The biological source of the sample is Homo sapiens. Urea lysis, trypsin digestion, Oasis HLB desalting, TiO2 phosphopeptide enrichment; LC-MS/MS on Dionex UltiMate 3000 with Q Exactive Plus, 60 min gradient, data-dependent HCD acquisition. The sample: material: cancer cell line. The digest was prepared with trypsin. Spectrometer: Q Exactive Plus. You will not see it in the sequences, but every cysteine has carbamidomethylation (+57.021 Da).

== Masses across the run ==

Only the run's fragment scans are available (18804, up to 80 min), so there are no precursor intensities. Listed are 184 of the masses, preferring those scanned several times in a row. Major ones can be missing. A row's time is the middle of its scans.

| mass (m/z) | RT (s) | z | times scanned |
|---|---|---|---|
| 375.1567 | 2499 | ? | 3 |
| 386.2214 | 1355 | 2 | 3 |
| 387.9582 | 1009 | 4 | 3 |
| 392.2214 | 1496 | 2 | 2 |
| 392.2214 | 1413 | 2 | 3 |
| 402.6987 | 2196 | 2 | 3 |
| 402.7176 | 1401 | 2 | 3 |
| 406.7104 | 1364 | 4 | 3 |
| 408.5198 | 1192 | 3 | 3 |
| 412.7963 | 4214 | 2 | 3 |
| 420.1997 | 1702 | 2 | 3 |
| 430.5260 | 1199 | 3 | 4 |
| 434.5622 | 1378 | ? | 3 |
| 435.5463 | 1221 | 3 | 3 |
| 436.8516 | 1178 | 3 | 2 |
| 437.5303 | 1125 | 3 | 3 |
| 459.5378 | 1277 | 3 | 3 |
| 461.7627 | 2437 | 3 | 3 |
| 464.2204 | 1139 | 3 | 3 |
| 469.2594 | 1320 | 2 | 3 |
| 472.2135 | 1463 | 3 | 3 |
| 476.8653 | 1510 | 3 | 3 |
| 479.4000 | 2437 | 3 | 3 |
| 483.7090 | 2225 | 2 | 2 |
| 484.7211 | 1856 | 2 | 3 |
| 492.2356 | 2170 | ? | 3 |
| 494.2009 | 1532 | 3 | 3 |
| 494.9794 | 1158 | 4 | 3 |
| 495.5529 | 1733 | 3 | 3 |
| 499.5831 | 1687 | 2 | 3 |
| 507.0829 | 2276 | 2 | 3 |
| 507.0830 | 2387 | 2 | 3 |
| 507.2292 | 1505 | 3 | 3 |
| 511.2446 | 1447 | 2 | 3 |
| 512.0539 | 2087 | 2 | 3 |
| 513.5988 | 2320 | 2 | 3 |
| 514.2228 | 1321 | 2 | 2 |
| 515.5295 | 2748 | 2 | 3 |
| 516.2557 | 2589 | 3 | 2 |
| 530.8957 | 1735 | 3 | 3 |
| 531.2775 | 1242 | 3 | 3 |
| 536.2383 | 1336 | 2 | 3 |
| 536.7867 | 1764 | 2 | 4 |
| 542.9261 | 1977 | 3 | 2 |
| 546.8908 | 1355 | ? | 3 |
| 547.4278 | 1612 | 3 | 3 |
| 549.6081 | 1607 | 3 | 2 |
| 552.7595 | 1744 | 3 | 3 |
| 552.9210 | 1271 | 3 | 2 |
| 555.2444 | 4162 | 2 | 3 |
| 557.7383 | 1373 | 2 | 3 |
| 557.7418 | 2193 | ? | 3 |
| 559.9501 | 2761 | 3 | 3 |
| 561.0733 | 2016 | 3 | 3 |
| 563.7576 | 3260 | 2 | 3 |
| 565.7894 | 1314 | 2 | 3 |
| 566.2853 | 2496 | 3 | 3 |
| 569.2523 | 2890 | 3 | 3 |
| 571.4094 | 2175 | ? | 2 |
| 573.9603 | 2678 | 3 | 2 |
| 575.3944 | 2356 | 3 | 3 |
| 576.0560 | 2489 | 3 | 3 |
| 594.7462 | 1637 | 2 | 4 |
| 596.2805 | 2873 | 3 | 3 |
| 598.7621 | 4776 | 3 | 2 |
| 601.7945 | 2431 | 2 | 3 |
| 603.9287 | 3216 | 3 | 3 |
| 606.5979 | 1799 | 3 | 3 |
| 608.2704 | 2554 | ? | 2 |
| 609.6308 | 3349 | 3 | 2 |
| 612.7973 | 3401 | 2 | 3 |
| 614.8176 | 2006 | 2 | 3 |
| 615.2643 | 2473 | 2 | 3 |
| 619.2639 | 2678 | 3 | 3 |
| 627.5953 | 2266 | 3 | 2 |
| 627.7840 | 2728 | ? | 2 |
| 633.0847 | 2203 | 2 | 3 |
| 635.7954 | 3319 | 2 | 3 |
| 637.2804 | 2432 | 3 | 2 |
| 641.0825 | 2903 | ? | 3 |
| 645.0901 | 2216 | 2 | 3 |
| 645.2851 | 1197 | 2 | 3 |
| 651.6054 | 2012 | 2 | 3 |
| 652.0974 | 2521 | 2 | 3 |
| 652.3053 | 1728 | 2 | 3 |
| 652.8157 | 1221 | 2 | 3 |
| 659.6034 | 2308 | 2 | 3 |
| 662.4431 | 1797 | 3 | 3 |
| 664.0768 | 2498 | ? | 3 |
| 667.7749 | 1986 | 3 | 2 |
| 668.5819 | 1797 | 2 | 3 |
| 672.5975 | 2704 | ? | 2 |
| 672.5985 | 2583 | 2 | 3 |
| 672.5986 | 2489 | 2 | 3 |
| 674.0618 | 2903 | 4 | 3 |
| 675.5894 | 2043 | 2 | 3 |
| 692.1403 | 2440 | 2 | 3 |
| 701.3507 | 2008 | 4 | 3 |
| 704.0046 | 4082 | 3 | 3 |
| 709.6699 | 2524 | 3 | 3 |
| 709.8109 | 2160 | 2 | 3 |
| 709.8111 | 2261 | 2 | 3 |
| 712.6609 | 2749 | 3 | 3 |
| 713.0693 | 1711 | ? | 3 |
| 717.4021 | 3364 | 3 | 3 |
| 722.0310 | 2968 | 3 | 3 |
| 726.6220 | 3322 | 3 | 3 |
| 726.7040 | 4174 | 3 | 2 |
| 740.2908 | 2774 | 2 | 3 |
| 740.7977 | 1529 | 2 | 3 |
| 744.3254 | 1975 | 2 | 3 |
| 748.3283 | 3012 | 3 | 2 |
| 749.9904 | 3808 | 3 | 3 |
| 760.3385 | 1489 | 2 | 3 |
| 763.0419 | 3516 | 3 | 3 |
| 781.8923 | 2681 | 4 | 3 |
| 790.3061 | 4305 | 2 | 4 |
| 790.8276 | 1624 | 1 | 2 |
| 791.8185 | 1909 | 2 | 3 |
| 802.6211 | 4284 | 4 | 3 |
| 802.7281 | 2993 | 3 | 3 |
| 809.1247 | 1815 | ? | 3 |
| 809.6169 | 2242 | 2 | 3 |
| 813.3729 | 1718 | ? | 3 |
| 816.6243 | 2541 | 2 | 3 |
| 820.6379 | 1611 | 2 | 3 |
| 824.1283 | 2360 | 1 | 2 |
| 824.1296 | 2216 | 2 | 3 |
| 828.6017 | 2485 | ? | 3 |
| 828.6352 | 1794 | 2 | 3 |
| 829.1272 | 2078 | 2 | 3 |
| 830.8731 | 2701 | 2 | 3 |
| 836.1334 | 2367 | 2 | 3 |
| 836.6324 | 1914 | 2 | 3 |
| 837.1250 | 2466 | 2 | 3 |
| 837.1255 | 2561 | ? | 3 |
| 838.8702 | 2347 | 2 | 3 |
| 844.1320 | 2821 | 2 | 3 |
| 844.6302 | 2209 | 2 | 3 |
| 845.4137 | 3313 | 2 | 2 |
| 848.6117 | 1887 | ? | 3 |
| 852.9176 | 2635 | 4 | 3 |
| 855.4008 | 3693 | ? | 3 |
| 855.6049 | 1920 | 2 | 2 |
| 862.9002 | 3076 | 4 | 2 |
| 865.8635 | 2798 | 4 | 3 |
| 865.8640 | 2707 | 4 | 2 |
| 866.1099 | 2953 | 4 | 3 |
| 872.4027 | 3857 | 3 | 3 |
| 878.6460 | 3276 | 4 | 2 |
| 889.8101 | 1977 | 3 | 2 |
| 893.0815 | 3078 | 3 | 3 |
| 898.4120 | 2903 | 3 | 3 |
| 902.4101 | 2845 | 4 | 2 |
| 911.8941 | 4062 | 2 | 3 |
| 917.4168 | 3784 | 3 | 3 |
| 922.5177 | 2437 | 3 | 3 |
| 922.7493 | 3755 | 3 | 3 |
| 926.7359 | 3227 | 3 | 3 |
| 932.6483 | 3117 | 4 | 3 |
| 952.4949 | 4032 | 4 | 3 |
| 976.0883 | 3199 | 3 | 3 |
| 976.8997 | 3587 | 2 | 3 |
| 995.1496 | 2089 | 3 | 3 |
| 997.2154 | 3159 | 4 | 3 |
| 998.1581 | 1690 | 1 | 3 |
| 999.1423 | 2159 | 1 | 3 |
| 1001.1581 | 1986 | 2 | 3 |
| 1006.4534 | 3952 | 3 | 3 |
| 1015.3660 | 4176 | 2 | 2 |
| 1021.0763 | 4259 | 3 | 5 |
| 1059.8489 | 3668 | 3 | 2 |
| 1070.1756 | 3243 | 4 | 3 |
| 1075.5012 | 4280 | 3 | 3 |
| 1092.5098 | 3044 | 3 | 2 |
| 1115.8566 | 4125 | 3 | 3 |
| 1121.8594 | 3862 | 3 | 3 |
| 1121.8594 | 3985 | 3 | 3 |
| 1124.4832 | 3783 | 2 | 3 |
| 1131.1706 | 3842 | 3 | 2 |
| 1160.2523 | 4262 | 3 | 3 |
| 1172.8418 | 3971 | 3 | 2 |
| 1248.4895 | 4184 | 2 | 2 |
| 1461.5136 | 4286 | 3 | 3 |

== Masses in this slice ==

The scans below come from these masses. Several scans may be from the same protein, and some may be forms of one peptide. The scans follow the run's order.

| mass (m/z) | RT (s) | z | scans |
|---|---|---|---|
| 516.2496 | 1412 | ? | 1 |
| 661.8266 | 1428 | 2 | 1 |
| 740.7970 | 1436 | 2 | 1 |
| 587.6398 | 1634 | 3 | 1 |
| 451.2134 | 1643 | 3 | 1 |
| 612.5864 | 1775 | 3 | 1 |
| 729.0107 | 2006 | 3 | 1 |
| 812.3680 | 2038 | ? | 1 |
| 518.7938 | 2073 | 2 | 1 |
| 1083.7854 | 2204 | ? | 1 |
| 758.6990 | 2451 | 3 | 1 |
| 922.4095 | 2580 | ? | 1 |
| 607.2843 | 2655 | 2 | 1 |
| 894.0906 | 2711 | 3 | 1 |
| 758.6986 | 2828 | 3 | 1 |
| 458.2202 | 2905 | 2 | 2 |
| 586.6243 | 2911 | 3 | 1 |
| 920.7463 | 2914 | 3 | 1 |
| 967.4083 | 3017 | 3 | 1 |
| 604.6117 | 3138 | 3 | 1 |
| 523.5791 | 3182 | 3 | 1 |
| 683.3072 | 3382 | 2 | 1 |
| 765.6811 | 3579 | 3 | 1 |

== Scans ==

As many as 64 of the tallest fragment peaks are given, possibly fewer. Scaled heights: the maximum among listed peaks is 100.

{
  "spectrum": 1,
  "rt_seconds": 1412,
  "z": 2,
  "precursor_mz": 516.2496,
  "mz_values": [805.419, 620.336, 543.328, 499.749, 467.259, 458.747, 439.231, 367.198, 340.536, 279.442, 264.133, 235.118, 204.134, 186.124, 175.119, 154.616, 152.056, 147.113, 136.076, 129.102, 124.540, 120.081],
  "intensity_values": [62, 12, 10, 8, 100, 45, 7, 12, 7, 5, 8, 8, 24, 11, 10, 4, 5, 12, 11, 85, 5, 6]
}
Potential peptides:
- KGQAS(+79.97)LYGK	confident
Assigned peaks: y1-H2O 129.10, imm Y 136.08, y1 147.11, b2 186.12, y2 204.13, y3 367.20, prec-H3PO4^2 467.26, y6-H3PO4 620.34, y8-H3PO4 805.42

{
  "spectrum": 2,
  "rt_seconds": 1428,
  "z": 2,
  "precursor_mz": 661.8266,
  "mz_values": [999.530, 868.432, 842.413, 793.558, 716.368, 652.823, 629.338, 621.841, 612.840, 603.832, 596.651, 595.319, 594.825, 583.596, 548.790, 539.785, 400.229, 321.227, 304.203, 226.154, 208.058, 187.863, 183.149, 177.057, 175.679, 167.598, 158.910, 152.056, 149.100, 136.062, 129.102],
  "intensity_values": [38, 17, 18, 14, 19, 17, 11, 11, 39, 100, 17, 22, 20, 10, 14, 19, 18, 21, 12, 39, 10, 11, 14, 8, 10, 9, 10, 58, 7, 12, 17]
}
Potential peptides:
- KPLTS(+79.97)SSAAPQR	likely
- KPLT(+79.97)SSSAAPQR	unlikely
Same sequence; the site is what is uncertain.
Assigned peaks for the first candidate: b2 226.15, b3-H2O 321.23, y3 400.23, y11-H3PO4^2 548.79, prec-H3PO4^2 612.84, y6 629.34, prec-H2O^2 652.82, y7 716.37, y10-H3PO4 999.53

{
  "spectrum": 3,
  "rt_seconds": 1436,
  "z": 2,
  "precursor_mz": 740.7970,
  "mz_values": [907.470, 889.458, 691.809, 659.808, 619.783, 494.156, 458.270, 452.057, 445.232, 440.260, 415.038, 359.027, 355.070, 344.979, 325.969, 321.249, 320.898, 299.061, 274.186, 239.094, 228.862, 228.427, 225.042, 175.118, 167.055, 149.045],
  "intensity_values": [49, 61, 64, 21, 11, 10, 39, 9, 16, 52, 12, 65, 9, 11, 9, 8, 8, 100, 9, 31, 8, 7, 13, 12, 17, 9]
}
Potential peptides:
- SGSM(+15.99)DPS(+79.97)GAHPSVR	possible
- SGSM(+15.99)DPSGAHPS(+79.97)VR	unlikely
Same sequence; the site is what is uncertain.
Assigned peaks for the first candidate: y1 175.12, y2 274.19, y4-H2O 440.26, y9-H3PO4^2 445.23, y4 458.27, b5 494.16, y12-H3PO4^2 619.78, prec-H3PO4^2 691.81, y9-H3PO4 889.46

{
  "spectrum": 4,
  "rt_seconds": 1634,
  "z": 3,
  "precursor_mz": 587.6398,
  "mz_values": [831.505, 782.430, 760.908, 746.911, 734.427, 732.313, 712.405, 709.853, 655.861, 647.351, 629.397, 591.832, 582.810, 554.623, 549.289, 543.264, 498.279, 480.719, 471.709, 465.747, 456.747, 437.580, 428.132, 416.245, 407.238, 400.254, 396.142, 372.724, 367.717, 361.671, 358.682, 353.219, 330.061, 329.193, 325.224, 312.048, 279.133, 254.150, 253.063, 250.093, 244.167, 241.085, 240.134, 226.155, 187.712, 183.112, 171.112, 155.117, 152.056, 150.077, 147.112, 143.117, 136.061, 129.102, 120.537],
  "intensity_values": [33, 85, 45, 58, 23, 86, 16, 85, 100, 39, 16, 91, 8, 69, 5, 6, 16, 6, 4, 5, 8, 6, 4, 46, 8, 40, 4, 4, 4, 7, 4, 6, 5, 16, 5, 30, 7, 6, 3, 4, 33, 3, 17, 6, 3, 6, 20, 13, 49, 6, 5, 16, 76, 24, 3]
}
Potential peptides:
- VAS(+79.97)IQGRPQDTKPGVK	confident
Assigned peaks: y1-H2O 129.10, a2 143.12, y1 147.11, b2 171.11, b3-H3PO4 240.13, internal PGV 254.15, b4-H3PO4 353.22, y4 400.25, y11^2 591.83, y6 629.40, y12-NH3^2 647.35, y12^2 655.86, y13^2 712.41, y14-H3PO4^2 746.91, y15-H3PO4^2 782.43

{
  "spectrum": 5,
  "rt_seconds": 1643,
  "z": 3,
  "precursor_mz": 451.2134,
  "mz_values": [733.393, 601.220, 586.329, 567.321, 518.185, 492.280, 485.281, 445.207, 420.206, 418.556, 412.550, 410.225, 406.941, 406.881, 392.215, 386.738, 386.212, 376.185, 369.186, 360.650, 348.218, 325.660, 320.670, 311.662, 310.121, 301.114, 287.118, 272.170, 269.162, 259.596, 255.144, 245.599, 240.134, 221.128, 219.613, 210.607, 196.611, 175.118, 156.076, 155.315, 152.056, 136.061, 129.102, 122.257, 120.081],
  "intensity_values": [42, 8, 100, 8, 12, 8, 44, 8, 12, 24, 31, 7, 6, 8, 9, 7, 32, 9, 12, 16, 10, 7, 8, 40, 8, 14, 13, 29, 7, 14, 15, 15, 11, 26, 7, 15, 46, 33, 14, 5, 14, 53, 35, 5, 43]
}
Potential peptides:
- RS(+79.97)GHTFTVNPR	confident
Assigned peaks: imm F 120.08, y1 175.12, b4-H3PO4^2 210.61, y2-NH3 255.14, b4^2 259.60, y2 272.17, b5-H2O^2 301.11, b5^2 310.12, y3-NH3 369.19, y3 386.21, prec-H3PO4^3 418.56, b4-H3PO4 420.21, prec-H2O^3 445.21, y4 485.28, b4 518.19, y5 586.33, b5-H2O 601.22, y6 733.39

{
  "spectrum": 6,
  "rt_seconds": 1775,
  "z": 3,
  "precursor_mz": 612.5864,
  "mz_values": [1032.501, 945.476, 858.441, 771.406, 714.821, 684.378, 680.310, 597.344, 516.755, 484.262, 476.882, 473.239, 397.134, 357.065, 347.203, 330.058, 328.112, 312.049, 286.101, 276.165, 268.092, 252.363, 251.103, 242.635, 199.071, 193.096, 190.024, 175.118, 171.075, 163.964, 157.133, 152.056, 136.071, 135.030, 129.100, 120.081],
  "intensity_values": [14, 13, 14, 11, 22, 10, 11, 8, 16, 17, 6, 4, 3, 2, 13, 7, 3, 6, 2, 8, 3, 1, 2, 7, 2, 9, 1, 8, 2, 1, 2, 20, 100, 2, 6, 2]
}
Potential peptides:
- AGYST(+79.97)DESSSSSLHATR	likely
- AGYS(+79.97)TDESSSSSLHATR	unlikely
- AGY(+79.97)STDESSSSSLHATR	unlikely
Same sequence; the site is what is uncertain.
Assigned peaks for the first candidate: y1 175.12, y4^2 242.64, internal YS 251.10, y2 276.17, y3 347.20, y9^2 473.24, y4 484.26, y10^2 516.76, y5 597.34, y13-H3PO4^2 680.31, y6 684.38, y7 771.41, y8 858.44, y9 945.48, y10 1032.50

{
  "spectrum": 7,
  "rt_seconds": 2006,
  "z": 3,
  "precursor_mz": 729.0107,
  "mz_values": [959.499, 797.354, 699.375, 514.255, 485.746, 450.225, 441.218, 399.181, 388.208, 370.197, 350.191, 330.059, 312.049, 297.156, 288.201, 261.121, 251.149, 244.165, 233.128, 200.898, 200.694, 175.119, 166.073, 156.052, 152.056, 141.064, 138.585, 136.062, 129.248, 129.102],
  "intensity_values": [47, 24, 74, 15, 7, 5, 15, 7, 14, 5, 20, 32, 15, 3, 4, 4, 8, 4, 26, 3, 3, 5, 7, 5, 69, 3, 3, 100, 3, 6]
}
Potential peptides:
- LHHPAQGSAAGTPYPS(+79.97)SASLR	unlikely
- LHHPAQGSAAGTPYPSSAS(+79.97)LR	unlikely
- LHHPAQGSAAGTPYPSS(+79.97)ASLR	unlikely
Same sequence; the site is what is uncertain.
Assigned peaks for the first candidate: y1 175.12, internal PY-CO 233.13, b2 251.15, internal PY 261.12, y2 288.20, internal PAQ 297.16, y7-H3PO4^2 350.19, b3-H2O 370.20, b3 388.21, y7^2 399.18, b9-H2O^2 441.22, b9^2 450.23, b10^2 485.75, b11^2 514.26, y7-H3PO4 699.38, y7 797.35, y9-H3PO4 959.50

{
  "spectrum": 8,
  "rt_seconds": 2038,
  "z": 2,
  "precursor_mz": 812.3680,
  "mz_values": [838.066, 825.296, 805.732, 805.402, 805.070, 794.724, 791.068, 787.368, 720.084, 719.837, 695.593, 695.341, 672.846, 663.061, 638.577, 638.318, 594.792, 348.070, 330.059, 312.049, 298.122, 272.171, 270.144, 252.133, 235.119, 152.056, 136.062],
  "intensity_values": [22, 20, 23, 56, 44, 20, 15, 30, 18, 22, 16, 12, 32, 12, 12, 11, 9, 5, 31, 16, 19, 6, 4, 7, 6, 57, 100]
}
Potential peptides: none found

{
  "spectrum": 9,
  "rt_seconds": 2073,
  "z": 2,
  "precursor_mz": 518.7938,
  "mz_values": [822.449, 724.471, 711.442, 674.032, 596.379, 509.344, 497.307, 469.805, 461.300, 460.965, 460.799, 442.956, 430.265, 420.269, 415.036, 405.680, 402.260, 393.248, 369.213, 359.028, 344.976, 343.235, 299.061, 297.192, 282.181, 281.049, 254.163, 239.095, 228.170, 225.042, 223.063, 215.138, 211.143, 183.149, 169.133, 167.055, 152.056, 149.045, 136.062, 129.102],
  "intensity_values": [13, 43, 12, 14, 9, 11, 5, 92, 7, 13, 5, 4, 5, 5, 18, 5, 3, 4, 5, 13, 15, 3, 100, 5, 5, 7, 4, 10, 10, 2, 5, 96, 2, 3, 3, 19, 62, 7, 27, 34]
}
Potential peptides:
- KVS(+79.97)IVSKPV	confident
Assigned peaks: b2-NH3 211.14, y2 215.14, b2 228.17, b3-H3PO4 297.19, y3 343.24, y4 430.27, prec-H3PO4^2 469.81, b5-H3PO4 509.34, b6-H3PO4 596.38, y7-H3PO4 711.44, b7-H3PO4 724.47, b7 822.45

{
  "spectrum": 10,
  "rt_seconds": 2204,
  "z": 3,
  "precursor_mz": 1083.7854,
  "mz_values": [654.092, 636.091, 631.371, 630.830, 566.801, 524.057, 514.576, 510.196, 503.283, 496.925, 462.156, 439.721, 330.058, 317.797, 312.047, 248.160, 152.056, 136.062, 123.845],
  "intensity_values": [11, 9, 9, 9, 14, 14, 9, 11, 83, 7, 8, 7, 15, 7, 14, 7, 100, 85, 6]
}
Potential peptides:
- GTGSGGQLQDLDCSSS(+79.97)DDEGAAQNSTKPSATK	unlikely
- GTGSGGQLQDLDCSS(+79.97)SDDEGAAQNSTKPSATK	unlikely
- GTGSGGQLQDLDCS(+79.97)SSDDEGAAQNSTKPSATK	unlikely
- GTGS(+79.97)GGQLQDLDCSSSDDEGAAQNSTKPSATK	unlikely
Same sequence; the site is what is uncertain.
Assigned peaks for the first candidate: y2 248.16, y5 503.28, y11^2 566.80, y13^2 630.83, y6 631.37

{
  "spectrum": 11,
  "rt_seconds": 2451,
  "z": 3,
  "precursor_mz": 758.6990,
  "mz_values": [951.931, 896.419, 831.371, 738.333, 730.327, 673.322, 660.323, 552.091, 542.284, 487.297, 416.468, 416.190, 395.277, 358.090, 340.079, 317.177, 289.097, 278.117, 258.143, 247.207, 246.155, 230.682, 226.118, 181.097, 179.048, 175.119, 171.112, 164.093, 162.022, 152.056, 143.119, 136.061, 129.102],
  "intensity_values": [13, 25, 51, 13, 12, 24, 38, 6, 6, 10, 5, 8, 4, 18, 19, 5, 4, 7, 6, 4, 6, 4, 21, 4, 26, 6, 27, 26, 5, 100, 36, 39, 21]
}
Potential peptides:
- AVSPQSTKPM(+15.99)AESITY(+79.97)AAVAR	probable
Assigned peaks: a2 143.12, b2 171.11, y1 175.12, y2 246.16, b3 258.14, y7^2 416.19, y5 487.30, y6 730.33, y13^2 738.33, y7 831.37, y16^2 896.42, y17-NH3^2 951.93

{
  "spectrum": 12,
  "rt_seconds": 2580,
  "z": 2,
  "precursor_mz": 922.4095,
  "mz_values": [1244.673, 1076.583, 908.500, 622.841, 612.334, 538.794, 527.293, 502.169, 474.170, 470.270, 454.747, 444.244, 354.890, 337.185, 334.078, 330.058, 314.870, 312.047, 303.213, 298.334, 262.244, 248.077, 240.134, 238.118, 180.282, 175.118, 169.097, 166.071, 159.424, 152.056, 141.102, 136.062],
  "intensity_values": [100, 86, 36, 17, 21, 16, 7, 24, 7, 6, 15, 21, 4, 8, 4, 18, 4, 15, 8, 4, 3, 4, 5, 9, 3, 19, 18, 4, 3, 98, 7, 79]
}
Potential peptides:
- S(+79.97)PS(+79.97)PAPAPAPAAAAGPPTR	probable
Assigned peaks: internal PA-CO 141.10, internal PA 169.10, y1 175.12, internal APA 240.13, b3-H3PO4 334.08, internal PAPA 337.19, y10^2 454.75, y4 470.27, b5-H3PO4 502.17, y5 527.29, y12^2 538.79, y14^2 622.84, y10 908.50, y12 1076.58, y14 1244.67

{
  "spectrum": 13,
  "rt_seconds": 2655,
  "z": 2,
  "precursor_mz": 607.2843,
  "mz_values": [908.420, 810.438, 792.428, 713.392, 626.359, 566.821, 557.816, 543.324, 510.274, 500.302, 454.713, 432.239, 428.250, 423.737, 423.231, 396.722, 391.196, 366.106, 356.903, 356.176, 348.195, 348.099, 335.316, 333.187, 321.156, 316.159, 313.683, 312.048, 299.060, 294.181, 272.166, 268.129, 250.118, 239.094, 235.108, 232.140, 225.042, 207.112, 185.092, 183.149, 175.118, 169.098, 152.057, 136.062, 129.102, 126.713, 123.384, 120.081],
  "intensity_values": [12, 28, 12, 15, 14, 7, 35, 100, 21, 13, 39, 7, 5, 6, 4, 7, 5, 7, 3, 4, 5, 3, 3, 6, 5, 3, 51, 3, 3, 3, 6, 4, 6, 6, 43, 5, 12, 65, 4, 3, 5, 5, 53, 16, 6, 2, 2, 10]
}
Potential peptides:
- SFAPST(+79.97)PLTGR	probable
Assigned peaks: imm F 120.08, internal AP 169.10, y1 175.12, internal PS 185.09, a2 207.11, y2 232.14, b2 235.11, y5^2 272.17, y6-H3PO4^2 313.68, y3-NH3 316.16, y3 333.19, internal PST(+79.97) 366.11, y8^2 454.71, y5 543.32, y6-H3PO4 626.36, y7-H3PO4 713.39, y8-H3PO4 810.44, y8 908.42

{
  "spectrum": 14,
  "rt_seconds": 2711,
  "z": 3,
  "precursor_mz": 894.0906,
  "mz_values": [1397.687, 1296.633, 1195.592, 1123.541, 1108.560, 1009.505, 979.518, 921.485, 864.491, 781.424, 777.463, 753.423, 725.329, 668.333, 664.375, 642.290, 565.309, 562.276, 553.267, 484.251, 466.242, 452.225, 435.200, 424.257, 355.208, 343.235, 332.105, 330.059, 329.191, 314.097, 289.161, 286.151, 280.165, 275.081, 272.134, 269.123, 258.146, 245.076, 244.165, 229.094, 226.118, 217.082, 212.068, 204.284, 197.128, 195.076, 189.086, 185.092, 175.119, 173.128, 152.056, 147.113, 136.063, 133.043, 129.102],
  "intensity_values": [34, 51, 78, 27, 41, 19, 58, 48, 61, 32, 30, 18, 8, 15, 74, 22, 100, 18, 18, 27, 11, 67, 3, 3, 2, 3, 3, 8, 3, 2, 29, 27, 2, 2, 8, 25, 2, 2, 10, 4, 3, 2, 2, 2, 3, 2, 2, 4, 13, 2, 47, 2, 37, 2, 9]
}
Potential peptides:
- ERPTPSLNNNCTTSEDSLVLYNR	confident
Assigned peaks: imm C(cam) 133.04, y1 175.12, internal PS 185.09, internal TS 189.09, internal SE 217.08, internal NN 229.09, internal ED 245.08, b2-NH3 269.12, y2-NH3 272.13, internal NC 275.08, b2 286.15, y2 289.16, internal SED-H2O 314.10, internal SED 332.11, a3 355.21, y3-NH3 435.20, y3 452.23, b4-H2O 466.24, b4 484.25, b10-H2O^2 553.27, b10^2 562.28, y4 565.31, b11^2 642.29, y5 664.38, b6 668.33, a7 753.42, y6 777.46, b7 781.42, y7 864.49, y8 979.52, b9 1009.51, y9 1108.56, b10 1123.54, y10 1195.59, y11 1296.63, y12 1397.69

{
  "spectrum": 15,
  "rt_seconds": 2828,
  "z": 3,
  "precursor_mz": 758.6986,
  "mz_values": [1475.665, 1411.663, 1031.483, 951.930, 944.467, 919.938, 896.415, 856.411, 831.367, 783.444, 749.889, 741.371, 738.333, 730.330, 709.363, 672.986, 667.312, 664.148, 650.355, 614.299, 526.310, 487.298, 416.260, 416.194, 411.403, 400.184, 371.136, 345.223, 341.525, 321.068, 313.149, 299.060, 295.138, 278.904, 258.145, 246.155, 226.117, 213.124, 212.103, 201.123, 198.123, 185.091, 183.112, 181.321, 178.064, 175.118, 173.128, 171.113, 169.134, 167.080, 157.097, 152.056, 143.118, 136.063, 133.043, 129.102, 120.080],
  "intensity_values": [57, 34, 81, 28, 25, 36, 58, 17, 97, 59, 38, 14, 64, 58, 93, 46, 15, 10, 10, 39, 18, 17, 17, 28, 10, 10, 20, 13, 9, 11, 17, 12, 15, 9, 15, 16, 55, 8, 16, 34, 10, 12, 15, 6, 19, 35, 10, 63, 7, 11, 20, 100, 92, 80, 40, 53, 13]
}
Same precursor as scan 11, but 6 min later. Shared peaks include scan 11's y1, y2, y5, y6, y7, y7^2, y13^2 and y16^2.
Potential peptides:
- AVSPQSTKPM(+15.99)AESITY(+79.97)AAVAR	confident
Assigned peaks: a2 143.12, internal SP-CO 157.10, internal SP-H2O 167.08, b2 171.11, internal SI-CO 173.13, y1 175.12, internal SI-H2O 183.11, internal SP 185.09, internal PQ-CO 198.12, internal SI 201.12, internal PQ 226.12, y2 246.16, b3 258.15, internal SPQ-H2O 295.14, internal SPQ 313.15, y3 345.22, internal SPQS 400.18, y7^2 416.19, y4 416.26, y5 487.30, y18^3 672.99, y6 730.33, y13^2 738.33, y7 831.37, y16^2 896.42, y8 944.47, y17-NH3^2 951.93, y9 1031.48, y13-CH4SO 1411.66, y13 1475.67

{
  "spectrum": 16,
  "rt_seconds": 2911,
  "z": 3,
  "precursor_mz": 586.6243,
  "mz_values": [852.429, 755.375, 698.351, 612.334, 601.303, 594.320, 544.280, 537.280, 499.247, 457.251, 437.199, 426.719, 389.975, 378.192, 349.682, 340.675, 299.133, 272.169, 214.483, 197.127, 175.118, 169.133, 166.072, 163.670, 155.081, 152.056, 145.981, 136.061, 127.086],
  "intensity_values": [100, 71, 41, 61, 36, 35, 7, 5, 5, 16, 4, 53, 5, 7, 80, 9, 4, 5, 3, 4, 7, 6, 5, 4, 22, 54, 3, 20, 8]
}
Potential peptides:
- ISQTS(+79.97)LPVPGPGSGPQR	possible
- IS(+79.97)QTSLPVPGPGSGPQR	unlikely
- ISQT(+79.97)SLPVPGPGSGPQR	unlikely
Same sequence; the site is what is uncertain.
Assigned peaks for the first candidate: internal PG-CO 127.09, internal PG 155.08, internal PV-CO 169.13, y1 175.12, internal PV 197.13, internal GPGS 299.13, y7-H2O^2 340.68, y7^2 349.68, y8^2 378.19, y9^2 426.72, y4 457.25, b5-H3PO4 499.25, y5 544.28, y6 601.30, b6-H3PO4 612.33, y7 698.35, y8 755.38, y9 852.43

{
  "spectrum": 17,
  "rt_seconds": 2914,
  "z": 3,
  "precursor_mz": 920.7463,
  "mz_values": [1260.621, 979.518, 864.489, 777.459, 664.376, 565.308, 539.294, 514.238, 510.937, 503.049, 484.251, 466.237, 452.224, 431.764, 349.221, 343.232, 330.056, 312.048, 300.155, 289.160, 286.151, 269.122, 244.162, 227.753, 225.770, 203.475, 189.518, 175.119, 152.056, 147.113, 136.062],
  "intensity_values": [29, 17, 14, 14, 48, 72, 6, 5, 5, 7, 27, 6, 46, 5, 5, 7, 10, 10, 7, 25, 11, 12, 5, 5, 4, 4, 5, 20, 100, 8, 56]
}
Potential peptides:
- ERPTPSLNNNCTTS(+79.97)EDSLVLYNR	unlikely
- ERPTPS(+79.97)LNNNCTTSEDSLVLYNR	unlikely
- ERPTPSLNNNCTT(+79.97)SEDSLVLYNR	unlikely
- ERPTPSLNNNCT(+79.97)TSEDSLVLYNR	unlikely
Same sequence; the site is what is uncertain.
Assigned peaks for the first candidate: y1 175.12, b2-NH3 269.12, b2 286.15, y2 289.16, y3 452.22, b4-H2O 466.24, b4 484.25, y4 565.31, y5 664.38, y6 777.46, y7 864.49, y8 979.52

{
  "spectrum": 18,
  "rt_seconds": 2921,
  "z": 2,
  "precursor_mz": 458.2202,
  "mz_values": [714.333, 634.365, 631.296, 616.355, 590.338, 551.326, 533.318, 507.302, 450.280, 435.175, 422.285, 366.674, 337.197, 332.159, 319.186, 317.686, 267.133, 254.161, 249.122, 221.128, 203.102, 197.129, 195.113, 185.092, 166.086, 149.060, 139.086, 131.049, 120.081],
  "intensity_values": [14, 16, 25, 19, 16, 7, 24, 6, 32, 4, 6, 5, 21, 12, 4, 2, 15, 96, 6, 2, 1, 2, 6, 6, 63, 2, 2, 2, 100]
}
Potential peptides:
- RPT(+79.97)LTTF	confident
Assigned peaks: imm F 120.08, y1 166.09, internal TT-H2O 185.09, internal TT 203.10, y2-H2O 249.12, b2 254.16, y2 267.13, b3-H3PO4 337.20, b6-H2O^2 366.67, b3 435.18, b4-H3PO4 450.28, b5-H3PO4 551.33, b5-H2O 631.30

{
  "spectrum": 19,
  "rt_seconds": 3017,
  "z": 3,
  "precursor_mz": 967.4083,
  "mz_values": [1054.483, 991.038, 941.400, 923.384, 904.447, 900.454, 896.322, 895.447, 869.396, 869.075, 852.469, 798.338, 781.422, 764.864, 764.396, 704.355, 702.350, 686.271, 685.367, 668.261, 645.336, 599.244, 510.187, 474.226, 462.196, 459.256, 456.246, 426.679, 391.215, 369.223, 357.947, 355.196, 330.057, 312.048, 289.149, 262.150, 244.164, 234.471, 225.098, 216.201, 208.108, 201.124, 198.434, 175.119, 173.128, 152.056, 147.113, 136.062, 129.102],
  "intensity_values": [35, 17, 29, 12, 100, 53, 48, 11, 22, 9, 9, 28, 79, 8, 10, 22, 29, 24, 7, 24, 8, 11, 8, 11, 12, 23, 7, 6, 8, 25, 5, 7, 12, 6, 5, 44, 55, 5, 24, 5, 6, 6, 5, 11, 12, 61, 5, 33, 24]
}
Potential peptides:
- SHSESASPSALSSS(+79.97)PNNLS(+79.97)PTGWSQPK	likely
- SHSESASPSALSS(+79.97)SPNNLS(+79.97)PTGWSQPK	unlikely
- SHSESASPSALS(+79.97)SSPNNLS(+79.97)PTGWSQPK	unlikely
Same sequence; the site is what is uncertain.
Assigned peaks for the first candidate: y1-H2O 129.10, y1 147.11, b2 225.10, y2 244.16, y3-NH3 355.20, b9-H2O^2 426.68, internal PSALS 456.25, y4 459.26, b10-H2O^2 462.20, b5-H2O 510.19, b6 599.24, y5 645.34, b7-H2O 668.26, b7 686.27, y6 702.35, y13-H3PO4^2 704.36, y8 900.45, b10-H2O 923.38, b10 941.40, b11 1054.48

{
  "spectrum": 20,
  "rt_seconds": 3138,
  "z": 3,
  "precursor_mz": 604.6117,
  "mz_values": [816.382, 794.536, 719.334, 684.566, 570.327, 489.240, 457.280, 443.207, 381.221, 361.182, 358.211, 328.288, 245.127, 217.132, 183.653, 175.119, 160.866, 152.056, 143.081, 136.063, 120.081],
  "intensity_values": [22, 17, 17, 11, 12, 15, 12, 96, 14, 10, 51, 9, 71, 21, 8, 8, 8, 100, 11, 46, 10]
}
Potential peptides:
- STPFIVPSS(+79.97)PTEQEGR	likely
- ST(+79.97)PFIVPSSPTEQEGR	unlikely
- STPFIVPS(+79.97)SPTEQEGR	unlikely
Same sequence; the site is what is uncertain.
Assigned peaks for the first candidate: imm F 120.08, y1 175.12, y4^2 245.13, internal PFI 358.21, y3 361.18, y8-H3PO4^2 443.21, internal PFIV 457.28, y4 489.24, y6 719.33, y7 816.38

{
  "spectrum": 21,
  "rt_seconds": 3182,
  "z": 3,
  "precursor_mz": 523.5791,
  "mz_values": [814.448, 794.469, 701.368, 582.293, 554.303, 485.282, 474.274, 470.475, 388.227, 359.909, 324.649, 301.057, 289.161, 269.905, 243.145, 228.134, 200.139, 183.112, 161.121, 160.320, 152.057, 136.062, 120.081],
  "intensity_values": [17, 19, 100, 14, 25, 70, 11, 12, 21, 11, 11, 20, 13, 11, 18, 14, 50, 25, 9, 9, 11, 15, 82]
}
Potential peptides:
- NLNNSNLFS(+79.97)PVNR	confident
Assigned peaks: imm F 120.08, a2 200.14, b2 228.13, y4^2 243.15, y2 289.16, y3 388.23, y4 485.28, y5-H3PO4 554.30, y6-H3PO4 701.37, y7-H3PO4 814.45

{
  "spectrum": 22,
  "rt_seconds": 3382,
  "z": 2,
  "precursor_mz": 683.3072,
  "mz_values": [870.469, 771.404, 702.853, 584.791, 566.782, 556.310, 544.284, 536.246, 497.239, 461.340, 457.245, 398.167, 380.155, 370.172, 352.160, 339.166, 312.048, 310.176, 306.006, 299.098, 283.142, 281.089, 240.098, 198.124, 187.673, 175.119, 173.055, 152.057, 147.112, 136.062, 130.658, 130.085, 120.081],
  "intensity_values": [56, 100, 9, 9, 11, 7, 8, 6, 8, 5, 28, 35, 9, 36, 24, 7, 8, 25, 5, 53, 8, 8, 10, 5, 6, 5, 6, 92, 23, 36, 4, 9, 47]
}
Potential peptides:
- DGGS(+79.97)VVGASVFYK	confident
Assigned peaks: imm F 120.08, y1-NH3 130.09, y1 147.11, b2 173.06, b4-H3PO4 299.10, y2 310.18, b5-H3PO4 398.17, y3 457.25, b6-H3PO4 497.24, y4 556.31, y7 771.40, y8 870.47

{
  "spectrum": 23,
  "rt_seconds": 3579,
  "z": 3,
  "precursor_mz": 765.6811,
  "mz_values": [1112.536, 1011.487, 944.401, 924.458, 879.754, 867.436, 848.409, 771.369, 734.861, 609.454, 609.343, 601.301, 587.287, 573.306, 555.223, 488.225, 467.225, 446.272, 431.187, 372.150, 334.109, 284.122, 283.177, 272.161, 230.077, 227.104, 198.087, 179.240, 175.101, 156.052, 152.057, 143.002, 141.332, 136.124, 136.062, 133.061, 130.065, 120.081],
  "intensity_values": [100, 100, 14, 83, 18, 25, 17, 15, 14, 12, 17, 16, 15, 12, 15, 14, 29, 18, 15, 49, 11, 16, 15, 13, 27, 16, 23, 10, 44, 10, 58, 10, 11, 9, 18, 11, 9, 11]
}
Potential peptides:
- S(+79.97)SSQIPEGFGLTSGGSNYSLAR	possible
- SSS(+79.97)QIPEGFGLTSGGSNYSLAR	unlikely
- SS(+79.97)SQIPEGFGLTSGGSNYSLAR	unlikely
Same sequence; the site is what is uncertain.
Assigned peaks for the first candidate: imm F 120.08, internal PE 227.10, internal GLT 272.16, b4-H3PO4 372.15, y4 446.27, internal PEGFGL 601.30, y5 609.34, y15-H2O^2 734.86, y17-NH3^2 848.41, y8 867.44, y9 924.46, y10 1011.49, y11 1112.54

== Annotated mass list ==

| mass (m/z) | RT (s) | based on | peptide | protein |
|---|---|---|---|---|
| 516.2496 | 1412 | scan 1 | KGQAS(+79.97)LYGK | SMARCC1 |
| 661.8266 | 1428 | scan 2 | KPLTS(+79.97)SSAAPQR (site uncertain) | MAPRE1 |
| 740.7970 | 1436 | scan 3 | SGSM(+15.99)DPS(+79.97)GAHPSVR (site uncertain) | KHDRBS1 |
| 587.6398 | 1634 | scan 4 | VAS(+79.97)IQGRPQDTKPGVK | RBM33 |
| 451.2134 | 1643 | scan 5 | RS(+79.97)GHTFTVNPR | PPP1R18 |
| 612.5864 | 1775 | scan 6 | AGYST(+79.97)DESSSSSLHATR (site uncertain) | FXR2 |
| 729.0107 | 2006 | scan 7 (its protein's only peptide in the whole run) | LHHPAQGSAAGTPYPS(+79.97)SASLR (site uncertain) | DIAPH3 (rests on one peptide) |
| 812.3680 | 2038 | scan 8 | unlabelled | - |
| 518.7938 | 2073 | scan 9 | KVS(+79.97)IVSKPV | ARHGAP35 |
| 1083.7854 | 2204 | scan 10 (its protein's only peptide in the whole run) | GTGSGGQLQDLDCSSS(+79.97)DDEGAAQNSTKPSATK (only a guess) | SRPRA, if the peptide is right (rests on one peptide) |
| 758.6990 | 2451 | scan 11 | AVSPQSTKPM(+15.99)AESITY(+79.97)AAVAR | LAIR1 |
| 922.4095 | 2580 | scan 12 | S(+79.97)PS(+79.97)PAPAPAPAAAAGPPTR | SCAF1 |
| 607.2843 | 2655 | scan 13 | SFAPST(+79.97)PLTGR | RBL1 |
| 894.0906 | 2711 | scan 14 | ERPTPSLNNNCTTSEDSLVLYNR | EPRS1 |
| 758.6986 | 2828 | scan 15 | AVSPQSTKPM(+15.99)AESITY(+79.97)AAVAR | LAIR1 |
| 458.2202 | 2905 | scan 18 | RPT(+79.97)LTTF | SPN |
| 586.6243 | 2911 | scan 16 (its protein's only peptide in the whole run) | ISQTS(+79.97)LPVPGPGSGPQR (site uncertain) | RPS6KA1 (rests on one peptide) |
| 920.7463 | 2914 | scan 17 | ERPTPSLNNNCTTS(+79.97)EDSLVLYNR (site uncertain) | EPRS1 |
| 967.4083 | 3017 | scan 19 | SHSESASPSALSSS(+79.97)PNNLS(+79.97)PTGWSQPK (site uncertain) | RAF1 |
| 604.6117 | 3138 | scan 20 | STPFIVPSS(+79.97)PTEQEGR (site uncertain) | TP53BP1 |
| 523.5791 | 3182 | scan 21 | NLNNSNLFS(+79.97)PVNR | NUP98 |
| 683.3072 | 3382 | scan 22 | DGGS(+79.97)VVGASVFYK | SPAG9 |
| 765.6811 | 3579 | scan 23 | S(+79.97)SSQIPEGFGLTSGGSNYSLAR (site uncertain) | WDR7 |